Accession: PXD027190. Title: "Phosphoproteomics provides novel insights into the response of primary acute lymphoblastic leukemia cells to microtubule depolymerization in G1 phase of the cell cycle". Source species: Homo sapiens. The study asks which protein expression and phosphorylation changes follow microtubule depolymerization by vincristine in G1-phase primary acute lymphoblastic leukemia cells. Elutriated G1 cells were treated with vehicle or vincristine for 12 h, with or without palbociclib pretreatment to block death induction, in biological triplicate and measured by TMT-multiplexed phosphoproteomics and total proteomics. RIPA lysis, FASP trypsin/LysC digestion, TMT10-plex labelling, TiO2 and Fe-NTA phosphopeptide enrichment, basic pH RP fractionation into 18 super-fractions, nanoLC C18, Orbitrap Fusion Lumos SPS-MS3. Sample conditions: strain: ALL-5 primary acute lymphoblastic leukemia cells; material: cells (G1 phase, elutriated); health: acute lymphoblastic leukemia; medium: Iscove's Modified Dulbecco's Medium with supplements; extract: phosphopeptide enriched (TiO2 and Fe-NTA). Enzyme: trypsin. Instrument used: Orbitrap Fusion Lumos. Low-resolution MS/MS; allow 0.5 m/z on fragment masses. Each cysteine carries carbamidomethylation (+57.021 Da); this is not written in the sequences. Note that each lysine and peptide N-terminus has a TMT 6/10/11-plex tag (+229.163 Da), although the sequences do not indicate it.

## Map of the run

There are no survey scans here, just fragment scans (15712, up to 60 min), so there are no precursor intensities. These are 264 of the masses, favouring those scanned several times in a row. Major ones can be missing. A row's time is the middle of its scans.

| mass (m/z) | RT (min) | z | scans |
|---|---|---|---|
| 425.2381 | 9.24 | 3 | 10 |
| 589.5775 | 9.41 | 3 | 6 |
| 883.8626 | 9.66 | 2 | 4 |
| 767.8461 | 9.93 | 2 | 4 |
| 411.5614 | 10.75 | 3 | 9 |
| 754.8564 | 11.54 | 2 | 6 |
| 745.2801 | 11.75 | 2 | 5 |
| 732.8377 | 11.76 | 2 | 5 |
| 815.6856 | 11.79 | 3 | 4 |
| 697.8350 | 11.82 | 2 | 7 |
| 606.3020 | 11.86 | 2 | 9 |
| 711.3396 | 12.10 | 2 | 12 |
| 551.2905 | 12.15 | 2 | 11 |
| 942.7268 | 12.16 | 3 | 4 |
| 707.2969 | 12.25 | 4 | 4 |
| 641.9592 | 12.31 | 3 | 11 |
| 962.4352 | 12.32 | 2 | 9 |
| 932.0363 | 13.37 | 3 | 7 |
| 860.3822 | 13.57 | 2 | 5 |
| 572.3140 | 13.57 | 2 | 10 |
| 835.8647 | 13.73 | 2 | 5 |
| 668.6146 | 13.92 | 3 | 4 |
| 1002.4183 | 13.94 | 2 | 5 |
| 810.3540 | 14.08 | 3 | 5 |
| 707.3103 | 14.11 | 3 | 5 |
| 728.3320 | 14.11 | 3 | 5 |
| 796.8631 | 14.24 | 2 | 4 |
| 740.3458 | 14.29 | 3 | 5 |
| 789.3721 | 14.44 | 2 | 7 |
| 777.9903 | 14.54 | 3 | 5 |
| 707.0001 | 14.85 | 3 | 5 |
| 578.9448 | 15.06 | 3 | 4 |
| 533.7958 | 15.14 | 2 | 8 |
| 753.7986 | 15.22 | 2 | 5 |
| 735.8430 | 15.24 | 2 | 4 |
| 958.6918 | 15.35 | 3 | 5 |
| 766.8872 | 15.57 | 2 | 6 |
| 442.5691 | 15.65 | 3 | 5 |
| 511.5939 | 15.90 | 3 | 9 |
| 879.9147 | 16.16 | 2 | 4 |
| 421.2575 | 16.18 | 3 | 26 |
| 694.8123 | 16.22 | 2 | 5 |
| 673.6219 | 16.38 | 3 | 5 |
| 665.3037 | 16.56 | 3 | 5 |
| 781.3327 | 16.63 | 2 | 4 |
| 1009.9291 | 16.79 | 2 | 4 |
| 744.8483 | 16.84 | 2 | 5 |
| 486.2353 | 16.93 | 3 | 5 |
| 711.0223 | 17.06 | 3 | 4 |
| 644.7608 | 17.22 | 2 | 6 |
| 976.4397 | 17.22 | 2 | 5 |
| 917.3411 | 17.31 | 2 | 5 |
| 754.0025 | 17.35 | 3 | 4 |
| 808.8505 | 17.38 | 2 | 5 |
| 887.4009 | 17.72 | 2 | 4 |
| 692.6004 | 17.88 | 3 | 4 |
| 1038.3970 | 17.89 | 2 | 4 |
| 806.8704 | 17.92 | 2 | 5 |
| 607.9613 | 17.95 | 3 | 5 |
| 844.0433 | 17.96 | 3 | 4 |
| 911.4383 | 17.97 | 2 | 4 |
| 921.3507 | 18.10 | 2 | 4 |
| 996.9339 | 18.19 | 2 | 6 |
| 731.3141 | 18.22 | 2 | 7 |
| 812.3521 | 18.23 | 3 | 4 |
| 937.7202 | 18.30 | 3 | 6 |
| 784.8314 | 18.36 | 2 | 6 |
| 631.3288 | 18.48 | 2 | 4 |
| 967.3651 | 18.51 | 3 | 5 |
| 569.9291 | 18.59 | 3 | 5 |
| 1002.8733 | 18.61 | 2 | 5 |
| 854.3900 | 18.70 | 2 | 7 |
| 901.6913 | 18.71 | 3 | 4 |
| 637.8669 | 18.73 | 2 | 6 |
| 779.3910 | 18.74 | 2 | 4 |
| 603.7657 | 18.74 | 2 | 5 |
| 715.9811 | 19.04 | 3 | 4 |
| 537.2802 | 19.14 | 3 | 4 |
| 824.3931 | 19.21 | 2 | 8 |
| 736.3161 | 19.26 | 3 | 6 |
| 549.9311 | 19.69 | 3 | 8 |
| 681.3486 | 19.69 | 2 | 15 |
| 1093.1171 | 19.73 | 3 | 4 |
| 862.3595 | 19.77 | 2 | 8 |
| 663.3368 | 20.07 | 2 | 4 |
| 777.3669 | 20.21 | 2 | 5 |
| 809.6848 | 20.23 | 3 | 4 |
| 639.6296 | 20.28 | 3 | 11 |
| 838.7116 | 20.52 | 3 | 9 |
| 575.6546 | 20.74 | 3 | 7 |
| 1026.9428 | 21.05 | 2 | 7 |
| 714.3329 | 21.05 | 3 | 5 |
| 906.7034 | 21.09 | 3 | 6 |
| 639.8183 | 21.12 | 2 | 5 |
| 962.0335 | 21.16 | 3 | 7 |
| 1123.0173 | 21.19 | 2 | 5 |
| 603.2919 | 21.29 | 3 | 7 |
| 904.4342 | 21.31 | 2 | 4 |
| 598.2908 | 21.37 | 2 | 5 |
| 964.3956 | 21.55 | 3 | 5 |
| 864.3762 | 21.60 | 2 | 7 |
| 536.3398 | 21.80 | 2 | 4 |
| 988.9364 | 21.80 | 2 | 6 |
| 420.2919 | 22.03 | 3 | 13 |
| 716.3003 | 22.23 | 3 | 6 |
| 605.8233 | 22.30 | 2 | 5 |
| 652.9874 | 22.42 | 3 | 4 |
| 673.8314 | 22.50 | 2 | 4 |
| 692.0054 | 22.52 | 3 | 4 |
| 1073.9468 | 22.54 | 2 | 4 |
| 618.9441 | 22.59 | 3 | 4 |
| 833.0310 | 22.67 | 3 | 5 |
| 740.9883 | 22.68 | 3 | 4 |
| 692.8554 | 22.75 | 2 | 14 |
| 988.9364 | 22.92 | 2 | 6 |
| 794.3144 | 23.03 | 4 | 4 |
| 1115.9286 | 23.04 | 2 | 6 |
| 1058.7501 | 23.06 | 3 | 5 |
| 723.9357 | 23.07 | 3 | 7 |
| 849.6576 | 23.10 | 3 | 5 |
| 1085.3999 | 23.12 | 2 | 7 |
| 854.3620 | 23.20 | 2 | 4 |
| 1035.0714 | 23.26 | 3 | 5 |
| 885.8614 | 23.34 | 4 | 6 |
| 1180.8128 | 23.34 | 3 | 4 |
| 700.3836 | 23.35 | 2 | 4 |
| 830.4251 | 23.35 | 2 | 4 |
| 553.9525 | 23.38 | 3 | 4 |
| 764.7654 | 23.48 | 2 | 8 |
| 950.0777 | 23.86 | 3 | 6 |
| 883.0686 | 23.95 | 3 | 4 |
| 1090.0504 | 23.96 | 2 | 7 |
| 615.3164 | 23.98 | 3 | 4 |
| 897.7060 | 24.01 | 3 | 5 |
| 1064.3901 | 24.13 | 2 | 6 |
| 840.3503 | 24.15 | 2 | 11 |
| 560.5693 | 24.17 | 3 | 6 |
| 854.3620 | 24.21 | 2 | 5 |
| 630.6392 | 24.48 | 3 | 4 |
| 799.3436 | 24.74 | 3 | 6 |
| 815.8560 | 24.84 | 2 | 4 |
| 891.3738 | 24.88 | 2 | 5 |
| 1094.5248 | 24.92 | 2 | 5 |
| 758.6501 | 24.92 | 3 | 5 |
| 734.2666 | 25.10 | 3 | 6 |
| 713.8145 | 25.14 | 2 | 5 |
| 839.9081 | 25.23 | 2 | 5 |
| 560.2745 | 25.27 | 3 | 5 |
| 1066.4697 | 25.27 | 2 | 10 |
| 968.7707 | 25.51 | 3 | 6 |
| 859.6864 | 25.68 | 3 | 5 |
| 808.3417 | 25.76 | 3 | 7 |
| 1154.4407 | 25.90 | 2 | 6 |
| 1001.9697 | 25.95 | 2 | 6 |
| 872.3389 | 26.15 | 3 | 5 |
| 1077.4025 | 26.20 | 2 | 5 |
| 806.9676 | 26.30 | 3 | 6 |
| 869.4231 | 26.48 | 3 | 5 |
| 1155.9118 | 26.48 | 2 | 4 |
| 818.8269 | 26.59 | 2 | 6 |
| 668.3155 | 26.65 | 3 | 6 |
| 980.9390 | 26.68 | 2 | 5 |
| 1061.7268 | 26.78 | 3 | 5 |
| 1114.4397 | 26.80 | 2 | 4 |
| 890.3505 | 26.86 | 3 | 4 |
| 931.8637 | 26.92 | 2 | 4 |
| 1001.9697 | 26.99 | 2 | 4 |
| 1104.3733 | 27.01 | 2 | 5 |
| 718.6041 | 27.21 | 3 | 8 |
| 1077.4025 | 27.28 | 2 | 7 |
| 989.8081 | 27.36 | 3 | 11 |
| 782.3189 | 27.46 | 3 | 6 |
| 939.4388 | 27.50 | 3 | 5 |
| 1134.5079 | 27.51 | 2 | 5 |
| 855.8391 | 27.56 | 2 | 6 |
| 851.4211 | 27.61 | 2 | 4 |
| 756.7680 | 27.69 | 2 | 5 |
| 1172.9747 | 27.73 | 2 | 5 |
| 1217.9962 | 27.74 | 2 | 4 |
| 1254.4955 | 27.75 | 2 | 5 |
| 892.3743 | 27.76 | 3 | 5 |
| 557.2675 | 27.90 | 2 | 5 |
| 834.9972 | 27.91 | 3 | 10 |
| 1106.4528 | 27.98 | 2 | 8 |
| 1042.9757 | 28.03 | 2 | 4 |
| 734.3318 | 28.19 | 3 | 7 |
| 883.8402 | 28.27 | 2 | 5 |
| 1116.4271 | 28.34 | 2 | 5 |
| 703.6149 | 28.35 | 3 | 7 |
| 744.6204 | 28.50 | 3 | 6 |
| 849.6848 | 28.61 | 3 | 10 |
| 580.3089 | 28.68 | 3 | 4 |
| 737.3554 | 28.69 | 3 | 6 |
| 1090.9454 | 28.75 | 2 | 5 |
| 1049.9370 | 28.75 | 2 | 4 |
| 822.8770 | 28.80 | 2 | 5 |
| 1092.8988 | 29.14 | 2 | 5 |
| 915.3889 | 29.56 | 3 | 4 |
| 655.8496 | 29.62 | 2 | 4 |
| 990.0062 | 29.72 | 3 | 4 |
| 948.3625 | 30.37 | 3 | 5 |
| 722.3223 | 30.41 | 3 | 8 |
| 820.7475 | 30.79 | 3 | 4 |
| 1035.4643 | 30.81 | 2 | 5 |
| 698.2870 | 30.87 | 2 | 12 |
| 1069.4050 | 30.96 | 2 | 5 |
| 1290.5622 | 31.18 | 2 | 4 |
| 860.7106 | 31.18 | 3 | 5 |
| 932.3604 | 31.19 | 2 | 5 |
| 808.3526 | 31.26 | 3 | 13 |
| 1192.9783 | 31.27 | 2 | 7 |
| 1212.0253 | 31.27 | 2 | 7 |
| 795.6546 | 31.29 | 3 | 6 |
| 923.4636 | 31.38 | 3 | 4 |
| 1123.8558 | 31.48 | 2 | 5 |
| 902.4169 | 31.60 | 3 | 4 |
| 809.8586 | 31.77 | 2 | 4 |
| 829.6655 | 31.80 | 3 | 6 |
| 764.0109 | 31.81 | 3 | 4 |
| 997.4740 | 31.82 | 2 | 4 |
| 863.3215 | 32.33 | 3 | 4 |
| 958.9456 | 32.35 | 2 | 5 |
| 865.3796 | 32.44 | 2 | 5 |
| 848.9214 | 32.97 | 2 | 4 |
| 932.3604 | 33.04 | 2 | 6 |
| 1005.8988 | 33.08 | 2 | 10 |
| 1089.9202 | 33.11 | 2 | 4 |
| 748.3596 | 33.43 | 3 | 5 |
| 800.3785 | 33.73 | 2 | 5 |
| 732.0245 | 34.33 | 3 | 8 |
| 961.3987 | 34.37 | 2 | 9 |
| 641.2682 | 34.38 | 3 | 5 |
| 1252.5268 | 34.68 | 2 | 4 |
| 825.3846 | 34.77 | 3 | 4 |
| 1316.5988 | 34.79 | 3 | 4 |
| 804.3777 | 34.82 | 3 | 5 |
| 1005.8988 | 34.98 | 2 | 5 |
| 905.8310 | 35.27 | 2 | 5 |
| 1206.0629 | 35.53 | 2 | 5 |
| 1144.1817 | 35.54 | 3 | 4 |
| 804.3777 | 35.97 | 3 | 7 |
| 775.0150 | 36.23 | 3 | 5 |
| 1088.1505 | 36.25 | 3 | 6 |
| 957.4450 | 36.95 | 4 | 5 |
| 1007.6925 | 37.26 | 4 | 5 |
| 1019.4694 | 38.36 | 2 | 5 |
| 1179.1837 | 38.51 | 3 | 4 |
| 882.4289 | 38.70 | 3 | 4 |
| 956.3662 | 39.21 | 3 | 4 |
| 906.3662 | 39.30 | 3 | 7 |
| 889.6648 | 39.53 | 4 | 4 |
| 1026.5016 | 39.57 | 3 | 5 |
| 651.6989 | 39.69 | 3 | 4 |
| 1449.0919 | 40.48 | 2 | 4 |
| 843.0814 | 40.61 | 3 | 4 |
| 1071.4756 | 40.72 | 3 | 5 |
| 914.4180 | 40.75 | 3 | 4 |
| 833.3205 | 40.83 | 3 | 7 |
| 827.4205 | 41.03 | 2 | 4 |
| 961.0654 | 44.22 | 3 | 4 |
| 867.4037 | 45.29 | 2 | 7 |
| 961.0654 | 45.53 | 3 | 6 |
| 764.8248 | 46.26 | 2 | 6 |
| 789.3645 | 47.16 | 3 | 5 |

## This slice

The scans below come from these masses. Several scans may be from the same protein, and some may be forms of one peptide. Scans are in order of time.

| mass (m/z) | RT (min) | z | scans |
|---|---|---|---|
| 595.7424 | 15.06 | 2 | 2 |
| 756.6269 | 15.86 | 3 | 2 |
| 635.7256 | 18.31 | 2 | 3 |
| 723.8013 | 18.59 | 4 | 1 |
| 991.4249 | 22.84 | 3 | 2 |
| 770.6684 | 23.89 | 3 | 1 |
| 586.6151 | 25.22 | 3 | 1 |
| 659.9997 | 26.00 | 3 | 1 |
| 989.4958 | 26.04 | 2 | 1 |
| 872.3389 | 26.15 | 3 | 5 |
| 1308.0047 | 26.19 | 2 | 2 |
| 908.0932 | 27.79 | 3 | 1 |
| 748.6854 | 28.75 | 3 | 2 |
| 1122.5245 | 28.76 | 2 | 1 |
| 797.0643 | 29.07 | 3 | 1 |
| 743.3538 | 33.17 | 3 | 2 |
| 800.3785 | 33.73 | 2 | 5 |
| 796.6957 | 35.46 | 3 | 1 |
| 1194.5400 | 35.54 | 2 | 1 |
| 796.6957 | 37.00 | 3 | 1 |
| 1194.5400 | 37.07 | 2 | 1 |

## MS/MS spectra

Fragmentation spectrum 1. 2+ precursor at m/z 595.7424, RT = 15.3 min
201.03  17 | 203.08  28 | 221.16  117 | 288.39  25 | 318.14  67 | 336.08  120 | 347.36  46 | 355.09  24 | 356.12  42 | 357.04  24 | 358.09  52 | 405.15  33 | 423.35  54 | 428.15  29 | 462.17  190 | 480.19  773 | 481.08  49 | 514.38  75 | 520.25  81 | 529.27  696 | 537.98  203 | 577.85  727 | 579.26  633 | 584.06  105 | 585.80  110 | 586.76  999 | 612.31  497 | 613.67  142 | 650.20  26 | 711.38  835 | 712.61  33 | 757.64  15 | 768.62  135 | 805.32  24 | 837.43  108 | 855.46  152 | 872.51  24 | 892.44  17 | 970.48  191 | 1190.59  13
Matches:
1. GS[Phospho]SAVGSDSD | uncertain, 60%
2. GSS[Phospho]AVGSDSD | uncertain, 40%
Source protein: Integrator complex subunit 3 (INTS3, Q68E01)
Annotated peaks (top candidate): y2-H2O (203.08), y2 (221.16), y3-H2O (318.14), y3 (336.08), b2-H3PO4 (356.12), y4-H2O (405.15), y4 (423.35), y5-H2O (462.17), y5 (480.19), y5 isotope (481.08), b4-H3PO4 (514.38), y6 (579.26), prec-H2O++ (586.76), b4 (612.31), y7 (650.20), b5 (711.38), b7-H3PO4 (757.64), b7-H2O (837.43), b7 (855.46), b8-H3PO4 (872.51), b8 (970.48)

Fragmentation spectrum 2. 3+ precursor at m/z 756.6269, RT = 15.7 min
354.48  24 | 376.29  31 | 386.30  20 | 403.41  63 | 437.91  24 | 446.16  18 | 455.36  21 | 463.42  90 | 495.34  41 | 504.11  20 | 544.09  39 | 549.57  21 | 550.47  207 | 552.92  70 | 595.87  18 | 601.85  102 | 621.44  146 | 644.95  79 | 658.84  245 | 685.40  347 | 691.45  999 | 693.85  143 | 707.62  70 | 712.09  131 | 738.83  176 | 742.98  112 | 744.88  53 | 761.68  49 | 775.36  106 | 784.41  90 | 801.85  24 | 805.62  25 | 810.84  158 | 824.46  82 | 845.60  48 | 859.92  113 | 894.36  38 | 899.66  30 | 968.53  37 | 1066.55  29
Matches: not identified

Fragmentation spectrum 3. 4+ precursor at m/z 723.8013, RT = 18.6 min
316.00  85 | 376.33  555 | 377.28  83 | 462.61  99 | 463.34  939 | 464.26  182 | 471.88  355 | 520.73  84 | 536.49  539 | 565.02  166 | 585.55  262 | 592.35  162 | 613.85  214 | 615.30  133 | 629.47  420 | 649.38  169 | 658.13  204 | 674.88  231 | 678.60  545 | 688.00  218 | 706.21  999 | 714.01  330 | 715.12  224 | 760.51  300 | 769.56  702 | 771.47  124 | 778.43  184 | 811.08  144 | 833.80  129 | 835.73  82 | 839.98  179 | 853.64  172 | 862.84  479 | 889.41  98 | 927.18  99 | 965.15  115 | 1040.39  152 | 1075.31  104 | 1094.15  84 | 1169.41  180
Matches:
1. AEQGS[Phospho]EEEGEGEEEEEEGGESK | secure, 99%
Source protein: ATP-binding cassette sub-family F member 1 (ABCF1, Q8NE71)
Annotated peaks: y1 (376.33), y1 isotope (377.28), y2 (463.34), y2 isotope (464.26), b7++ (520.73), y3 (592.35), b9++ (613.85), b4 (615.30), y4 (649.38), b11-H3PO4++ (658.13), y12-H2O++ (760.51), y12++ (769.56), b12++ (771.47), y13++ (833.80), b13++ (835.73), y14++ (862.84), y15++ (927.18), b15++ (965.15), b7 (1040.39), b17++ (1094.15), b8 (1169.41)

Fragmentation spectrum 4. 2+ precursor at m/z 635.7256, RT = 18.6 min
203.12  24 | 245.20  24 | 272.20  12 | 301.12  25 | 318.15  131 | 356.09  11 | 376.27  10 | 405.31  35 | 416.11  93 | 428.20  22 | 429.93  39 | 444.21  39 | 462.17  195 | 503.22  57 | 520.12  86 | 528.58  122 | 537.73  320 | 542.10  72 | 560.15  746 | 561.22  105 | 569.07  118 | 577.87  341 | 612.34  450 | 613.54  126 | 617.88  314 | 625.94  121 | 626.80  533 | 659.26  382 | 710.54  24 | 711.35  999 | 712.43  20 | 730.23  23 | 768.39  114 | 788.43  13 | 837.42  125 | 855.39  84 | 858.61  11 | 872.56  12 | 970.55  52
Matches:
1. GS[Phospho]SAVGSDS[Phospho]D | uncertain, 60%
2. GSS[Phospho]AVGSDS[Phospho]D | outside chance, 35%
Source protein: Integrator complex subunit 3 (INTS3, Q68E01)
Annotated peaks (top candidate): y2-H3PO4 (203.12), y2 (301.12), y3-H3PO4 (318.15), y4-H3PO4 (405.31), y3 (416.11), y5-H3PO4 (462.17), y4 (503.22), y5-H2O (542.10), y5 (560.15), b4 (612.34), prec-H2O++ (626.80), y6 (659.26), b5 (711.35), b5 isotope (712.43), y7 (730.23), b6 (768.39), b7-H2O (837.42), b7 (855.39), b8-H3PO4 (872.56), b8 (970.55)

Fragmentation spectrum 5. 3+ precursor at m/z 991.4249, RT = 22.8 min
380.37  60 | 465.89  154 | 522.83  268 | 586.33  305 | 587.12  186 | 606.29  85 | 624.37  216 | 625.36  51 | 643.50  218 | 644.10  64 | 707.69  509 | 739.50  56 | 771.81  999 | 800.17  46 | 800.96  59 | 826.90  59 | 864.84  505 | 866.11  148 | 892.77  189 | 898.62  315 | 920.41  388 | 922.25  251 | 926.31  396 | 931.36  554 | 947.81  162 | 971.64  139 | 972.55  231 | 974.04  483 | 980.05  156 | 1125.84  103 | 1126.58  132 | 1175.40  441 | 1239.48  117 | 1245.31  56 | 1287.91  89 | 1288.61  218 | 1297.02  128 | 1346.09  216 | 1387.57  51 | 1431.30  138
Matches:
1. KQSQIQNQQGEDS[Phospho]GS[Phospho]DPEDTY | probable, 95%
Source protein: DNA ligase 1 (LIG1, P18858)
Annotated peaks: b4++ (465.89), b5++ (522.83), b6++ (586.33), y5-H2O (606.29), y5 (624.37), y5 isotope (625.36), b7++ (643.50), b8++ (707.69), b9++ (771.81), b10++ (800.17), b11++ (864.84), b12++ (922.25), b16-H3PO4++ (1125.84), b16++ (1175.40), b18-H3PO4++ (1239.48), y10 (1245.31), b18++ (1287.91), b19-H3PO4++ (1297.02), y12 (1431.30)

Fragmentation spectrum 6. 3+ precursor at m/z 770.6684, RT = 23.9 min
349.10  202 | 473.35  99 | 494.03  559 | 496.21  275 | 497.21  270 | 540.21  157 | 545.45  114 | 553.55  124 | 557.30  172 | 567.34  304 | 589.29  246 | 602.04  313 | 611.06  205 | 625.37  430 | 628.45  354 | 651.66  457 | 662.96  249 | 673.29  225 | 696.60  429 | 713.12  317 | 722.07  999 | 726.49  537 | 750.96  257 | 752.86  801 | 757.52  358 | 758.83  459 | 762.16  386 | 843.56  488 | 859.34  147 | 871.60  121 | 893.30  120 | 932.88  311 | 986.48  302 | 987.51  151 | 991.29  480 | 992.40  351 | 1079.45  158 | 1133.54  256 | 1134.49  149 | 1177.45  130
Matches:
1. AANAAENDFSVS[Phospho]QAEM[Oxidation]SSR | secure, 98%
Source protein: ATP-binding cassette sub-family F member 1 (ABCF1, Q8NE71)
Annotated peaks: y3 (349.10), y4 (496.21), y10-H3PO4++ or b4-NH3 (540.21), b4 (557.30), b9++ (567.34), y10++ (589.29), b10-H2O++ (602.04), b10++ (611.06), y5 (625.37), b5 (628.45), b11-H2O++ (651.66), y11++ (662.96), y6 (696.60), b6 (757.52), b13-H3PO4++ (758.83), b14++ (843.56), b15-H3PO4++ (859.34), b7 (871.60), y8-H3PO4 (893.30), b8 (986.48), b8 isotope (987.51), y8 (991.29), y8 isotope (992.40), y10-H3PO4 (1079.45), b9 (1133.54), b9 isotope (1134.49), y10 (1177.45)

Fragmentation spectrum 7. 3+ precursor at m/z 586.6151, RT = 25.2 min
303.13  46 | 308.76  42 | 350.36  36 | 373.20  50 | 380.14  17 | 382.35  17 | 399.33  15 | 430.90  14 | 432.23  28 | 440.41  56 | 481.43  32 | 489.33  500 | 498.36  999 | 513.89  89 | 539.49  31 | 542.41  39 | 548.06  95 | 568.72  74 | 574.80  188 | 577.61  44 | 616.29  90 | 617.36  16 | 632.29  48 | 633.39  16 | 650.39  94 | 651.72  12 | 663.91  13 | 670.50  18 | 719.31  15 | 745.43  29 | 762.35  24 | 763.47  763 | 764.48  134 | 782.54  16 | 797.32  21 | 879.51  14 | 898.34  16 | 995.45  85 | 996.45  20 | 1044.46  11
Matches:
1. EFGSLPTT[Phospho]PSEQR | secure, 98%
Source protein: Syntaxin-7 (STX7, O15400)
Annotated peaks: y2 (303.13), y5++ (308.76), y6-H3PO4++ (350.36), y3 (432.23), b7++ (481.43), y8-H2O++ (489.33), y8++ (498.36), y5 (616.29), y5 isotope (617.36), b4-H2O (632.29), b4-H2O isotope (633.39), b4 (650.39), b5-H2O (745.43), b5 (763.47), b5 isotope (764.48), y6 (797.32), y7 (898.34), y8 (995.45), y8 isotope (996.45)

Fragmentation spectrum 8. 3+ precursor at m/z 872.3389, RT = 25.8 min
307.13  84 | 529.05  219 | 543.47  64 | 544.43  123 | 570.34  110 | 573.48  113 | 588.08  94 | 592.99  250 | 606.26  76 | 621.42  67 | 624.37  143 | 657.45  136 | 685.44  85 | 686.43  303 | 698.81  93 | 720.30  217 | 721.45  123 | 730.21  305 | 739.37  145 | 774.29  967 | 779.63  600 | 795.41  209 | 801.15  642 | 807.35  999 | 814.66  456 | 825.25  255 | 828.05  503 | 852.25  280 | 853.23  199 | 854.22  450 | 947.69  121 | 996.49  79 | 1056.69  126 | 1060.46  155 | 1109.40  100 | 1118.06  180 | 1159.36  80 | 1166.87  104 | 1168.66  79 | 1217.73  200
Compared with scan 5, this peptide measures about 357.26 Da lighter. Shared peaks include that scan's y5. Moved by the same mass, divided by the ion's charge: that scan's b8++ to 529.05 (b7++ here), b9++ to 592.99 (b8++ here), b10++ to 621.42 (b9++ here), b18++ to 1109.40 (b17++ here).
Matches:
1. QSQIQNQQGEDS[Phospho]GS[Phospho]DPEDTY | probable, 90%
Source protein: DNA ligase 1 (LIG1, P18858)
Annotated peaks: b7++ (529.05), b3 (573.48), b8++ (592.99), y5-H2O (606.26), b9++ (621.42), y5 (624.37), y6 (739.37), b5 (814.66), b15-H3PO4++ (947.69), b7 (1056.69), b17-H3PO4++ (1060.46), b17++ (1109.40), b18-H3PO4++ (1118.06), b19-H3PO4++ (1168.66), b19++ (1217.73)

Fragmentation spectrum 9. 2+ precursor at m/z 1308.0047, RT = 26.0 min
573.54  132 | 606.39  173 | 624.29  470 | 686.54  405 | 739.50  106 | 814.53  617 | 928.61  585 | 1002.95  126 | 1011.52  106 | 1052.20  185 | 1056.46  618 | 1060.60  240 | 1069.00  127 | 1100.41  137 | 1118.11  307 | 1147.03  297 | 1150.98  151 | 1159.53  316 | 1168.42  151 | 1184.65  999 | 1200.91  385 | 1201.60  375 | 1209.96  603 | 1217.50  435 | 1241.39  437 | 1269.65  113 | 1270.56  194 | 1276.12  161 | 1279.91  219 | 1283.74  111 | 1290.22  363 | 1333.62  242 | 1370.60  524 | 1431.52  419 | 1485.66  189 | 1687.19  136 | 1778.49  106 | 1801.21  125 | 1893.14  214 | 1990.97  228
The same neutral mass as scan 8, at another charge and at about the same time. Shared peaks include that scan's b3, b5, b7, y5 and y6.
Matches:
1. QSQIQNQQGEDS[Phospho]GS[Phospho]DPEDTY | secure, 98%
Source protein: DNA ligase 1 (LIG1, P18858)
Annotated peaks: b3 (573.54), y5-H2O (606.39), y5 (624.29), b4 (686.54), y6 (739.50), b5 (814.53), b6 (928.61), b7 (1056.46), b8 (1184.65), b9 (1241.39), y12-H3PO4 (1333.62), b10 (1370.60), y12 (1431.52), b11 (1485.66), b16-H3PO4 (1990.97)

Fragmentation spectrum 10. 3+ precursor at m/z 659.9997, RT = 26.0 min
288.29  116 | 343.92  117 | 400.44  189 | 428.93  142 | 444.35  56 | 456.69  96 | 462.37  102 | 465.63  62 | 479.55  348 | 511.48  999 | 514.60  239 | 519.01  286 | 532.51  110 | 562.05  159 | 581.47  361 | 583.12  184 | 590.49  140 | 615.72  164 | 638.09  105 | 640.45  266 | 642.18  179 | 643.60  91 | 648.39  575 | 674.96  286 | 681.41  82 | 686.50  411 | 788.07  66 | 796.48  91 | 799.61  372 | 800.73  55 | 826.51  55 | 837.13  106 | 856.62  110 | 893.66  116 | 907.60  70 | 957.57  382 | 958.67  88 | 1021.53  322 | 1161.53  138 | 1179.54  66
Matches:
1. TLNQLGTPQDS[Phospho]PELR | secure, 99%
Source protein: Syntaxin-7 (STX7, O15400)
Annotated peaks: y2 (288.29), b4++ (343.92), b5++ or y3-NH3 (400.44), b6++ (428.93), b2 (444.35), y8-H3PO4++ (462.37), b7++ (479.55), y8++ (511.48), b8-H2O++ (519.01), y9++ (562.05), y10-H2O++ (581.47), b9-H2O++ (583.12), y10++ (590.49), y11-H2O++ (638.09), b10-H2O++ (640.45), y5 (681.41), b4 (686.50), y6 (796.48), b5 (799.61), b5 isotope (800.73), y7-H3PO4 (826.51), b13-H2O++ (837.13), b6 (856.62), b14-H2O++ (893.66), b7 (957.57), b7 isotope (958.67), y8 (1021.53), y10-H2O (1161.53), y10 (1179.54)

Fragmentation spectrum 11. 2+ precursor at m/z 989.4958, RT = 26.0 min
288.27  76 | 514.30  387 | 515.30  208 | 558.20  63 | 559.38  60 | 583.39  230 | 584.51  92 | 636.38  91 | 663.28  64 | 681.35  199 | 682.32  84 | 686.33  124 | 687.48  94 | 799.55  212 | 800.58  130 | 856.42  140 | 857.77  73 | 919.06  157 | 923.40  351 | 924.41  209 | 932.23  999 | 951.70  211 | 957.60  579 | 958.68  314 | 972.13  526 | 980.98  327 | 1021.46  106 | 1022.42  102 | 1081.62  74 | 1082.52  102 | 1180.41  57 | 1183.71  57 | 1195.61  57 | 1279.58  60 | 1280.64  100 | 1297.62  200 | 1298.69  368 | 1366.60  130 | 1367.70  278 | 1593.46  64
The same neutral mass as scan 10, at another charge and at about the same time. Shared peaks include that scan's b4, b5, b6, b7, y2, y5 and y8.
Matches:
1. TLNQLGTPQDS[Phospho]PELR | secure, 99%
Source protein: Syntaxin-7 (STX7, O15400)
Annotated peaks: y2 (288.27), y4 (514.30), b3 (558.20), y5-H3PO4 (583.39), y5-H3PO4 isotope (584.51), y5-H2O (663.28), y5 (681.35), y5 isotope (682.32), b4 (686.33), b5 (799.55), b5 isotope (800.58), b6 (856.42), y8-H3PO4 (923.40), y7 (924.41), b7 (957.60), b7 isotope (958.68), prec-H2O++ (980.98), y8 (1021.46), y10-H3PO4 (1081.62), b10-H2O (1279.58), b10-NH3 (1280.64), b10 (1297.62), b11-H3PO4 (1366.60)

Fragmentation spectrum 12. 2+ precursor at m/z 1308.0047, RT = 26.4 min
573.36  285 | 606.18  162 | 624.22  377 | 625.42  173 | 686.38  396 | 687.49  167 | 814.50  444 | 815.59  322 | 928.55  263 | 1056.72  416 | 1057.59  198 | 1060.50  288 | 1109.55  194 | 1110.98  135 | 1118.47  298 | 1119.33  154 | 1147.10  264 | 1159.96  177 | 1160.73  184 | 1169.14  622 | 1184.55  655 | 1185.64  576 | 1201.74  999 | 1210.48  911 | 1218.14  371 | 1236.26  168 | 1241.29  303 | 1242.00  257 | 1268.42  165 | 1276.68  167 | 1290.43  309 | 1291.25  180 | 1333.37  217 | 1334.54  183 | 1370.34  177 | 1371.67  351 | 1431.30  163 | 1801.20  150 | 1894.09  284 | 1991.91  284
Same precursor as scan 9 and at about the same time. Recurring here: that scan's b3, b4, b5, b6, b7, b8, y5 and y12.
Matches:
1. QSQIQNQQGEDS[Phospho]GS[Phospho]DPEDTY | probable, 90%
Source protein: DNA ligase 1 (LIG1, P18858)
Annotated peaks: b3 (573.36), y5-H2O (606.18), y5 (624.22), y5 isotope (625.42), b4 (686.38), b4 isotope (687.49), b5 (814.50), b6 (928.55), b7 (1056.72), b7 isotope (1057.59), b8 (1184.55), b8 isotope (1185.64), y11-H3PO4 (1276.68), y12-H3PO4 (1333.37), y12-H3PO4 isotope (1334.54), y12 (1431.30), b15 (1991.91)

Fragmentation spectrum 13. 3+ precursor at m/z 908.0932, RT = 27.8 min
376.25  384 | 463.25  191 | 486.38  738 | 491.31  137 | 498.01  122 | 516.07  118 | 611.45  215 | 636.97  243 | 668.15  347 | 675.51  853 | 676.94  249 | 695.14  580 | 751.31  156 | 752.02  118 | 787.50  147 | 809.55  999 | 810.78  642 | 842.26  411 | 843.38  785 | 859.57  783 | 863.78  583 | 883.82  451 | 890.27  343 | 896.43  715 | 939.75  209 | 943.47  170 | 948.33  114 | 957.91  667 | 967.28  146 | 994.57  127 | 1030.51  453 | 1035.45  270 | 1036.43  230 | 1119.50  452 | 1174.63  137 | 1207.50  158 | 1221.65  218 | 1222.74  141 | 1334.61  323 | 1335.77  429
Matches:
1. QQPPEPEWIGDGESTS[Phospho]PSDK | probable, 95%
Source protein: ATP-binding cassette sub-family F member 1 (ABCF1, Q8NE71)
Annotated peaks: y1 (376.25), b2 (486.38), y2 (491.31), y7++ (516.07), b8++ (611.45), y4 (675.51), y11++ (695.14), y12++ (751.31), b5 (809.55), y5 (842.26), b14++ (890.27), y6 (943.47), y15++ (957.91), y7 (1030.51), b7 (1035.45), b8 (1221.65), b8 isotope (1222.74), b9 (1334.61)

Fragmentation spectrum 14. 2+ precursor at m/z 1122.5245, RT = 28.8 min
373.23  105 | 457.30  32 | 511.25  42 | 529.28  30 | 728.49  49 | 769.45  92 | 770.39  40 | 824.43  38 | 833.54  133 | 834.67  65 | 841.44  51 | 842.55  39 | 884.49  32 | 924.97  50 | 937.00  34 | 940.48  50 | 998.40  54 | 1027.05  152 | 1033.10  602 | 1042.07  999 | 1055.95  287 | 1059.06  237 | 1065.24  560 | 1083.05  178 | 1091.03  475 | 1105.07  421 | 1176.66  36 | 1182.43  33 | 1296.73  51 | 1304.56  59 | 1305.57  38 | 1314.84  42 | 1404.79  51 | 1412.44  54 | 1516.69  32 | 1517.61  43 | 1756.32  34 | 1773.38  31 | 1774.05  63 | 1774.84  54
Matches:
1. NINM[Oxidation]DNDLEVLTSS[Phospho]PTR | favoured, 75%
2. NINM[Oxidation]DNDLEVLTS[Phospho]SPTR | outside chance, 15%
Source protein: Ubiquitin carboxyl-terminal hydrolase 16 (USP16, Q9Y5T5)
Annotated peaks (top candidate): y3 (373.23), b2 (457.30), y5-H3PO4 (529.28), y6 (728.49), y7-NH3 (824.43), b5 (833.54), b5 isotope (834.67), y7 (841.44), y8 (940.48), y10 (1182.43), b9 (1304.56), b9 isotope (1305.57), b11 (1516.69), b14-H3PO4 (1774.05)

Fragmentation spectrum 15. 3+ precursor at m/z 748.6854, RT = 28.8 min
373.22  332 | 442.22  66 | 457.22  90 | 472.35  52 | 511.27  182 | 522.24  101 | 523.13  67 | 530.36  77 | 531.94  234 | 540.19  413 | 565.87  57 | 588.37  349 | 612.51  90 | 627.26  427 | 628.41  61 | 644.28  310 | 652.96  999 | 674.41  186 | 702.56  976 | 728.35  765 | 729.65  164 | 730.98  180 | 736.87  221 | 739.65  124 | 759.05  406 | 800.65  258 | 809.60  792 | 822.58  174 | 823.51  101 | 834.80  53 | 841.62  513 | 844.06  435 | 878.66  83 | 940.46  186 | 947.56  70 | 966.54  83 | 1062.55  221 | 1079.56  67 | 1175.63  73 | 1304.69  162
Matches:
1. NINM[Oxidation]DNDLEVLTSS[Phospho]PTR | probable, 90%
2. NINM[Oxidation]DNDLEVLTSSPT[Phospho]R | outside chance, 5%
Source protein: Ubiquitin carboxyl-terminal hydrolase 16 (USP16, Q9Y5T5)
Annotated peaks (top candidate): y3 (373.22), y4-H3PO4 (442.22), b2 (457.22), y4-H2O (522.24), b7++ (531.94), y4 (540.19), b8++ (588.37), y5 (627.26), y5 isotope (628.41), b9++ (652.96), b10++ (702.56), y6 (728.35), b11++ (759.05), b12-H2O++ (800.65), b12++ (809.60), b13-H2O++ (844.06), y8 (940.46), b6 (947.56), b7 (1062.55), b8 (1175.63), b9 (1304.69)

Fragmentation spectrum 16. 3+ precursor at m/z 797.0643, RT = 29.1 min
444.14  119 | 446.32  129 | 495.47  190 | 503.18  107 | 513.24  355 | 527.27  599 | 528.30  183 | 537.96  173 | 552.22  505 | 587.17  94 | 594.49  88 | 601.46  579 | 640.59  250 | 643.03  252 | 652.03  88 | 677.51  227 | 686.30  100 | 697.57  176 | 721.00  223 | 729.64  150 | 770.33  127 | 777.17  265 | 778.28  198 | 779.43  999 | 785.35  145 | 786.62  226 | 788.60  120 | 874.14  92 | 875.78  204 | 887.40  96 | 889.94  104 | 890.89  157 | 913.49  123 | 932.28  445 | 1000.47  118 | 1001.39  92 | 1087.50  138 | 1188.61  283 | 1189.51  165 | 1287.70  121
Matches:
1. VDS[Phospho]PSHGLVTSSLCIPSPAR | secure, 98%
Source protein: Death domain-associated protein 6 (DAXX, Q9UER7)
Annotated peaks: b2 (444.14), b7-H3PO4++ (446.32), b7++ (495.47), b3-H3PO4 (513.24), y5 (527.27), y5 isotope (528.30), b8++ or b9-H3PO4++ (552.22), b9++ (601.46), b10-H2O++ (643.03), b10++ (652.03), b11-H2O++ (686.30), y14++ (729.64), b14++ (875.78), y17++ (889.94), y8 (913.49), b15++ or b6 (932.28), y9 (1000.47), y9 isotope (1001.39), y10 (1087.50), y11 (1188.61), y11 isotope (1189.51), y12 (1287.70)

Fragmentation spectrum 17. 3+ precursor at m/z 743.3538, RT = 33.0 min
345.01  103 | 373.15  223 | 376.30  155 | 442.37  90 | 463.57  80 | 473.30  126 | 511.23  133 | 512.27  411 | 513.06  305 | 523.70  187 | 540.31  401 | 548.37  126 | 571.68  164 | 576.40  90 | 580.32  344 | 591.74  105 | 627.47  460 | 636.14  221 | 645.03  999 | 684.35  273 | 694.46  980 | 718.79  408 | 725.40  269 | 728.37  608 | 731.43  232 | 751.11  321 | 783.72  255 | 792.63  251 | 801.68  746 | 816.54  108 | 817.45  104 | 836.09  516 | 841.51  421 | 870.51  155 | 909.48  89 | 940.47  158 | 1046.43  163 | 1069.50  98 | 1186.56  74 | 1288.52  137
Relative to scan 15, the neutral mass is about 15.99 Da lighter. Shared peaks include scan 15's y3, y4, y5, y6 and y8. Shifted by that mass, divided by the ion's charge: that scan's b7 to 1046.43, b8++ to 580.32, b9 to 1288.52, b9++ to 645.03, b10++ to 694.46.
Matches:
1. NINMDNDLEVLTSS[Phospho]PTR | favoured, 80%
2. NINMDNDLEVLTS[Phospho]SPTR | outside chance, 10%
Source protein: Ubiquitin carboxyl-terminal hydrolase 16 (USP16, Q9Y5T5)
Annotated peaks (top candidate): y3 (373.15), y4-H3PO4 (442.37), y4 (540.31), b8++ (580.32), y10++ (591.74), y5 (627.47), b9-H2O++ (636.14), b9++ (645.03), b4-H2O (684.35), b10++ (694.46), y6 (728.37), b11++ (751.11), b12-H2O++ (792.63), b12++ (801.68), b13-H2O++ (836.09), y7 (841.51), y8 (940.47), b7 (1046.43), y9 (1069.50), b9 (1288.52)

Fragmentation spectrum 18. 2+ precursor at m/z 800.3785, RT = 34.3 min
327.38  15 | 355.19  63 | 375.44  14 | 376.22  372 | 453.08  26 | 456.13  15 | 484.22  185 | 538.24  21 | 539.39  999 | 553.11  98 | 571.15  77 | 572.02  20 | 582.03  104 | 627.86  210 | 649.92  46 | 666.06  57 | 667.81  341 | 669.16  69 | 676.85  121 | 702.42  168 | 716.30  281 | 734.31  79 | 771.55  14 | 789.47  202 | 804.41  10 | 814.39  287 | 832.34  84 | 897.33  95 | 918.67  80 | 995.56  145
Matches:
1. TQY[Phospho]S[Phospho]TRVVTR | outside chance, 20%
2. T[Phospho]QYS[Phospho]TRVVTR | outside chance, 15%
3. TQYS[Phospho]TRVVT[Phospho]R | outside chance, 10%
4. TQYS[Phospho]T[Phospho]RVVTR | outside chance, 10%
Source protein: Excitatory amino acid transporter 4 (SLC1A6, P48664), if the peptide is right
Annotated peaks (top candidate): y8++ (571.15), b3 (702.42), b4-H3PO4 (771.55)

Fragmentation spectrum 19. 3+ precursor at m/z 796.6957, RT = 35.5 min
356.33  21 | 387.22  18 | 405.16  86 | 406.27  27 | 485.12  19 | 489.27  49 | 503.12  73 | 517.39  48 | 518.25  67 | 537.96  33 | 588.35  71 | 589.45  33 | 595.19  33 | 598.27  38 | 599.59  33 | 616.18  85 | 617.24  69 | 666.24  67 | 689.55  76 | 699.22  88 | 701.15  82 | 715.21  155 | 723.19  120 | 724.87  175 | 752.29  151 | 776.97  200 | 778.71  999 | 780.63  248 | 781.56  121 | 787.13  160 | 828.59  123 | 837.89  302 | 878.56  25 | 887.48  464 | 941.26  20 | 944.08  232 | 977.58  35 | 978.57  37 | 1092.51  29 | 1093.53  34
Matches:
1. TSVATQCDPEEIIVLSDS[Phospho]D | favoured, 80%
2. TSVATQCDPEEIIVLS[Phospho]DSD | outside chance, 15%
Source protein: Death domain-associated protein 6 (DAXX, Q9UER7)
Annotated peaks (top candidate): y4-H3PO4 (405.16), y4-H3PO4 isotope (406.27), y4-H2O (485.12), y4 (503.12), b3 (517.39), y5-H3PO4 (518.25), b4 (588.35), b4 isotope (589.45), y5-H2O (598.27), y5 (616.18), b5 (689.55), y6 (715.21), b13-H2O++ or y7 (828.59), b13++ (837.89), y8 (941.26), b7 (977.58), b8 (1092.51)

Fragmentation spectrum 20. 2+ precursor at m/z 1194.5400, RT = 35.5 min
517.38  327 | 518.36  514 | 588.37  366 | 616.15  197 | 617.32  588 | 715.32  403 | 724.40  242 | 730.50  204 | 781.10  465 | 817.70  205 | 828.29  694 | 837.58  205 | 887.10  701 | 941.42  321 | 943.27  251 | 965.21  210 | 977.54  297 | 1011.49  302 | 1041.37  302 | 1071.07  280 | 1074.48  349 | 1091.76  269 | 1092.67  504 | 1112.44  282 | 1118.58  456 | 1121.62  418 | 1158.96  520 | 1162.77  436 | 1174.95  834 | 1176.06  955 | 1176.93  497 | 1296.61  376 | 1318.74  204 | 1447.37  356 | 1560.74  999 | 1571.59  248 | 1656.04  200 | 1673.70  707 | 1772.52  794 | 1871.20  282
Matches:
1. TSVATQCDPEEIIVLSDS[Phospho]D | favoured, 70%
2. TSVATQCDPEEIIVLS[Phospho]DSD | outside chance, 25%
Source protein: Death domain-associated protein 6 (DAXX, Q9UER7)
Annotated peaks (top candidate): b3 (517.38), y5-H3PO4 (518.36), b4 (588.37), y5 (616.15), y6-H3PO4 (617.32), y6 (715.32), y7-H3PO4 (730.50), b6 (817.70), y7 (828.29), y8 (941.42), b7 (977.54), b8-H2O (1074.48), b8 (1092.67), y11 (1296.61), b10 (1318.74), b12 (1560.74), y13 (1571.59), b13-H2O (1656.04), b13 (1673.70)

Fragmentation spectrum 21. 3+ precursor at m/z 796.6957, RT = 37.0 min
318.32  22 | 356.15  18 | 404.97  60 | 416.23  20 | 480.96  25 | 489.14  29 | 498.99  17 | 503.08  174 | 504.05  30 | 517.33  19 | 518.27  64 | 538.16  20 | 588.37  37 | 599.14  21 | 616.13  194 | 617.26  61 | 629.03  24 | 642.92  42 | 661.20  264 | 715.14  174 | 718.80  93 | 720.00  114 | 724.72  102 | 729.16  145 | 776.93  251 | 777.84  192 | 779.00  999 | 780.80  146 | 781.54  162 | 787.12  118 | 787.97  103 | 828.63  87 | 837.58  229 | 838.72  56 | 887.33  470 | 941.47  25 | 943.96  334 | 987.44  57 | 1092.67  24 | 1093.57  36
Matches:
1. TSVATQCDPEEIIVLSDS[Phospho]D | favoured, 80%
2. TSVATQCDPEEIIVLS[Phospho]DSD | outside chance, 5%
Source protein: Death domain-associated protein 6 (DAXX, Q9UER7)
Annotated peaks (top candidate): y4-H3PO4 (404.97), y3 (416.23), y4 (503.08), y4 isotope (504.05), b3 (517.33), y5-H3PO4 (518.27), b4 (588.37), y5 (616.13), y6 (715.14), b11++ (724.72), b12++ (780.80), b13++ (837.58), b14++ (887.33), y8 (941.47), b15++ (943.96), b8 (1092.67)

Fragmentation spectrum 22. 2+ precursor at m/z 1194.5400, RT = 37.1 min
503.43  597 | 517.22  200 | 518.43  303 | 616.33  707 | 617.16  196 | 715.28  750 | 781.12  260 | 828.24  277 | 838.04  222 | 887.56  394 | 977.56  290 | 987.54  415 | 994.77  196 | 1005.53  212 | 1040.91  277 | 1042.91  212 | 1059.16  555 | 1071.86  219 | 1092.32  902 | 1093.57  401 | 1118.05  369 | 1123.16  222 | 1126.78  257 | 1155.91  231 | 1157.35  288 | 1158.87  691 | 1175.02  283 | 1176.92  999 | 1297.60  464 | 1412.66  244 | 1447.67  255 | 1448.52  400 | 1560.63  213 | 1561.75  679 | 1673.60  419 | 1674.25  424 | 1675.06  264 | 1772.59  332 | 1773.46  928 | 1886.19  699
Matches:
1. TSVATQCDPEEIIVLSDS[Phospho]D | favoured, 70%
2. TSVATQCDPEEIIVLS[Phospho]DSD | outside chance, 20%
Source protein: Death domain-associated protein 6 (DAXX, Q9UER7)
Annotated peaks (top candidate): y4 (503.43), b3 (517.22), y5-H3PO4 (518.43), y5 (616.33), y5 isotope (617.16), y6 (715.28), y7 (828.24), b7 (977.56), b8 (1092.32), b11 (1447.67), b12 (1560.63), b15 (1886.19)

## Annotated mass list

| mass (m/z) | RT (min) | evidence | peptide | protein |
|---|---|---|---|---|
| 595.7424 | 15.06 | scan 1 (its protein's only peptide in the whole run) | GS[Phospho]SAVGSDSD (site uncertain) | INTS3 (rests on one peptide) |
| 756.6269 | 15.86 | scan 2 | unlabelled | - |
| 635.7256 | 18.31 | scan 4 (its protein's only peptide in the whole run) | GS[Phospho]SAVGSDS[Phospho]D (site uncertain) | INTS3 (rests on one peptide) |
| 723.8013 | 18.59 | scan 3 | AEQGS[Phospho]EEEGEGEEEEEEGGESK | ABCF1 |
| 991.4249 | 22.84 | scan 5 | KQSQIQNQQGEDS[Phospho]GS[Phospho]DPEDTY | LIG1 |
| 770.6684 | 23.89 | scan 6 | AANAAENDFSVS[Phospho]QAEM[Oxidation]SSR | ABCF1 |
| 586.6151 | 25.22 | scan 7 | EFGSLPTT[Phospho]PSEQR | STX7 |
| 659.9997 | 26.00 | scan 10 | TLNQLGTPQDS[Phospho]PELR | STX7 |
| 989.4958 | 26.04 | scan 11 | TLNQLGTPQDS[Phospho]PELR | STX7 |
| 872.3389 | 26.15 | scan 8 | QSQIQNQQGEDS[Phospho]GS[Phospho]DPEDTY | LIG1 |
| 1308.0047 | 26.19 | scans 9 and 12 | QSQIQNQQGEDS[Phospho]GS[Phospho]DPEDTY | LIG1 |
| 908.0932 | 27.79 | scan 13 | QQPPEPEWIGDGESTS[Phospho]PSDK | ABCF1 |
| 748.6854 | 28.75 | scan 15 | NINM[Oxidation]DNDLEVLTSS[Phospho]PTR (site uncertain) | USP16 |
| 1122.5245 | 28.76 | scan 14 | NINM[Oxidation]DNDLEVLTSS[Phospho]PTR (site uncertain) | USP16 |
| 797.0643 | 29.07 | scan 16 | VDS[Phospho]PSHGLVTSSLCIPSPAR | DAXX |
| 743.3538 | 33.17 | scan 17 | NINMDNDLEVLTSS[Phospho]PTR (site uncertain) | USP16 |
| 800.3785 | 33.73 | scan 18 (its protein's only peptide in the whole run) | TQY[Phospho]S[Phospho]TRVVTR (only a guess) | SLC1A6, if the peptide is right (rests on one peptide) |
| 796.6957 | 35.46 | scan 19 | TSVATQCDPEEIIVLSDS[Phospho]D (site uncertain) | DAXX |
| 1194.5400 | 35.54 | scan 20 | TSVATQCDPEEIIVLSDS[Phospho]D (site uncertain) | DAXX |
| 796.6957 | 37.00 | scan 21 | TSVATQCDPEEIIVLSDS[Phospho]D (site uncertain) | DAXX |
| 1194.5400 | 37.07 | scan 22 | TSVATQCDPEEIIVLSDS[Phospho]D (site uncertain) | DAXX |

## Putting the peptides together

- Scans 3, 6 and 13: 3 peptides of ATP-binding cassette sub-family F member 1 (ABCF1, Q8NE71). These scans cover residues 7-26, 224-245 and 276-294 of its 845 residues.
- Scans 5, 8, 9 and 12: 2 peptides of DNA ligase 1 (LIG1, P18858). These scans cover residues 899-919 of its 919 residues.
- Scans 7, 10 and 11: 2 peptides of Syntaxin-7 (STX7, O15400). These scans cover residues 35-49 and 72-84 of its 261 residues.
- Scans 16, 19, 20, 21 and 22: 2 peptides of Death domain-associated protein 6 (DAXX, Q9UER7). These scans cover residues 686-705 and 722-740 of its 740 residues.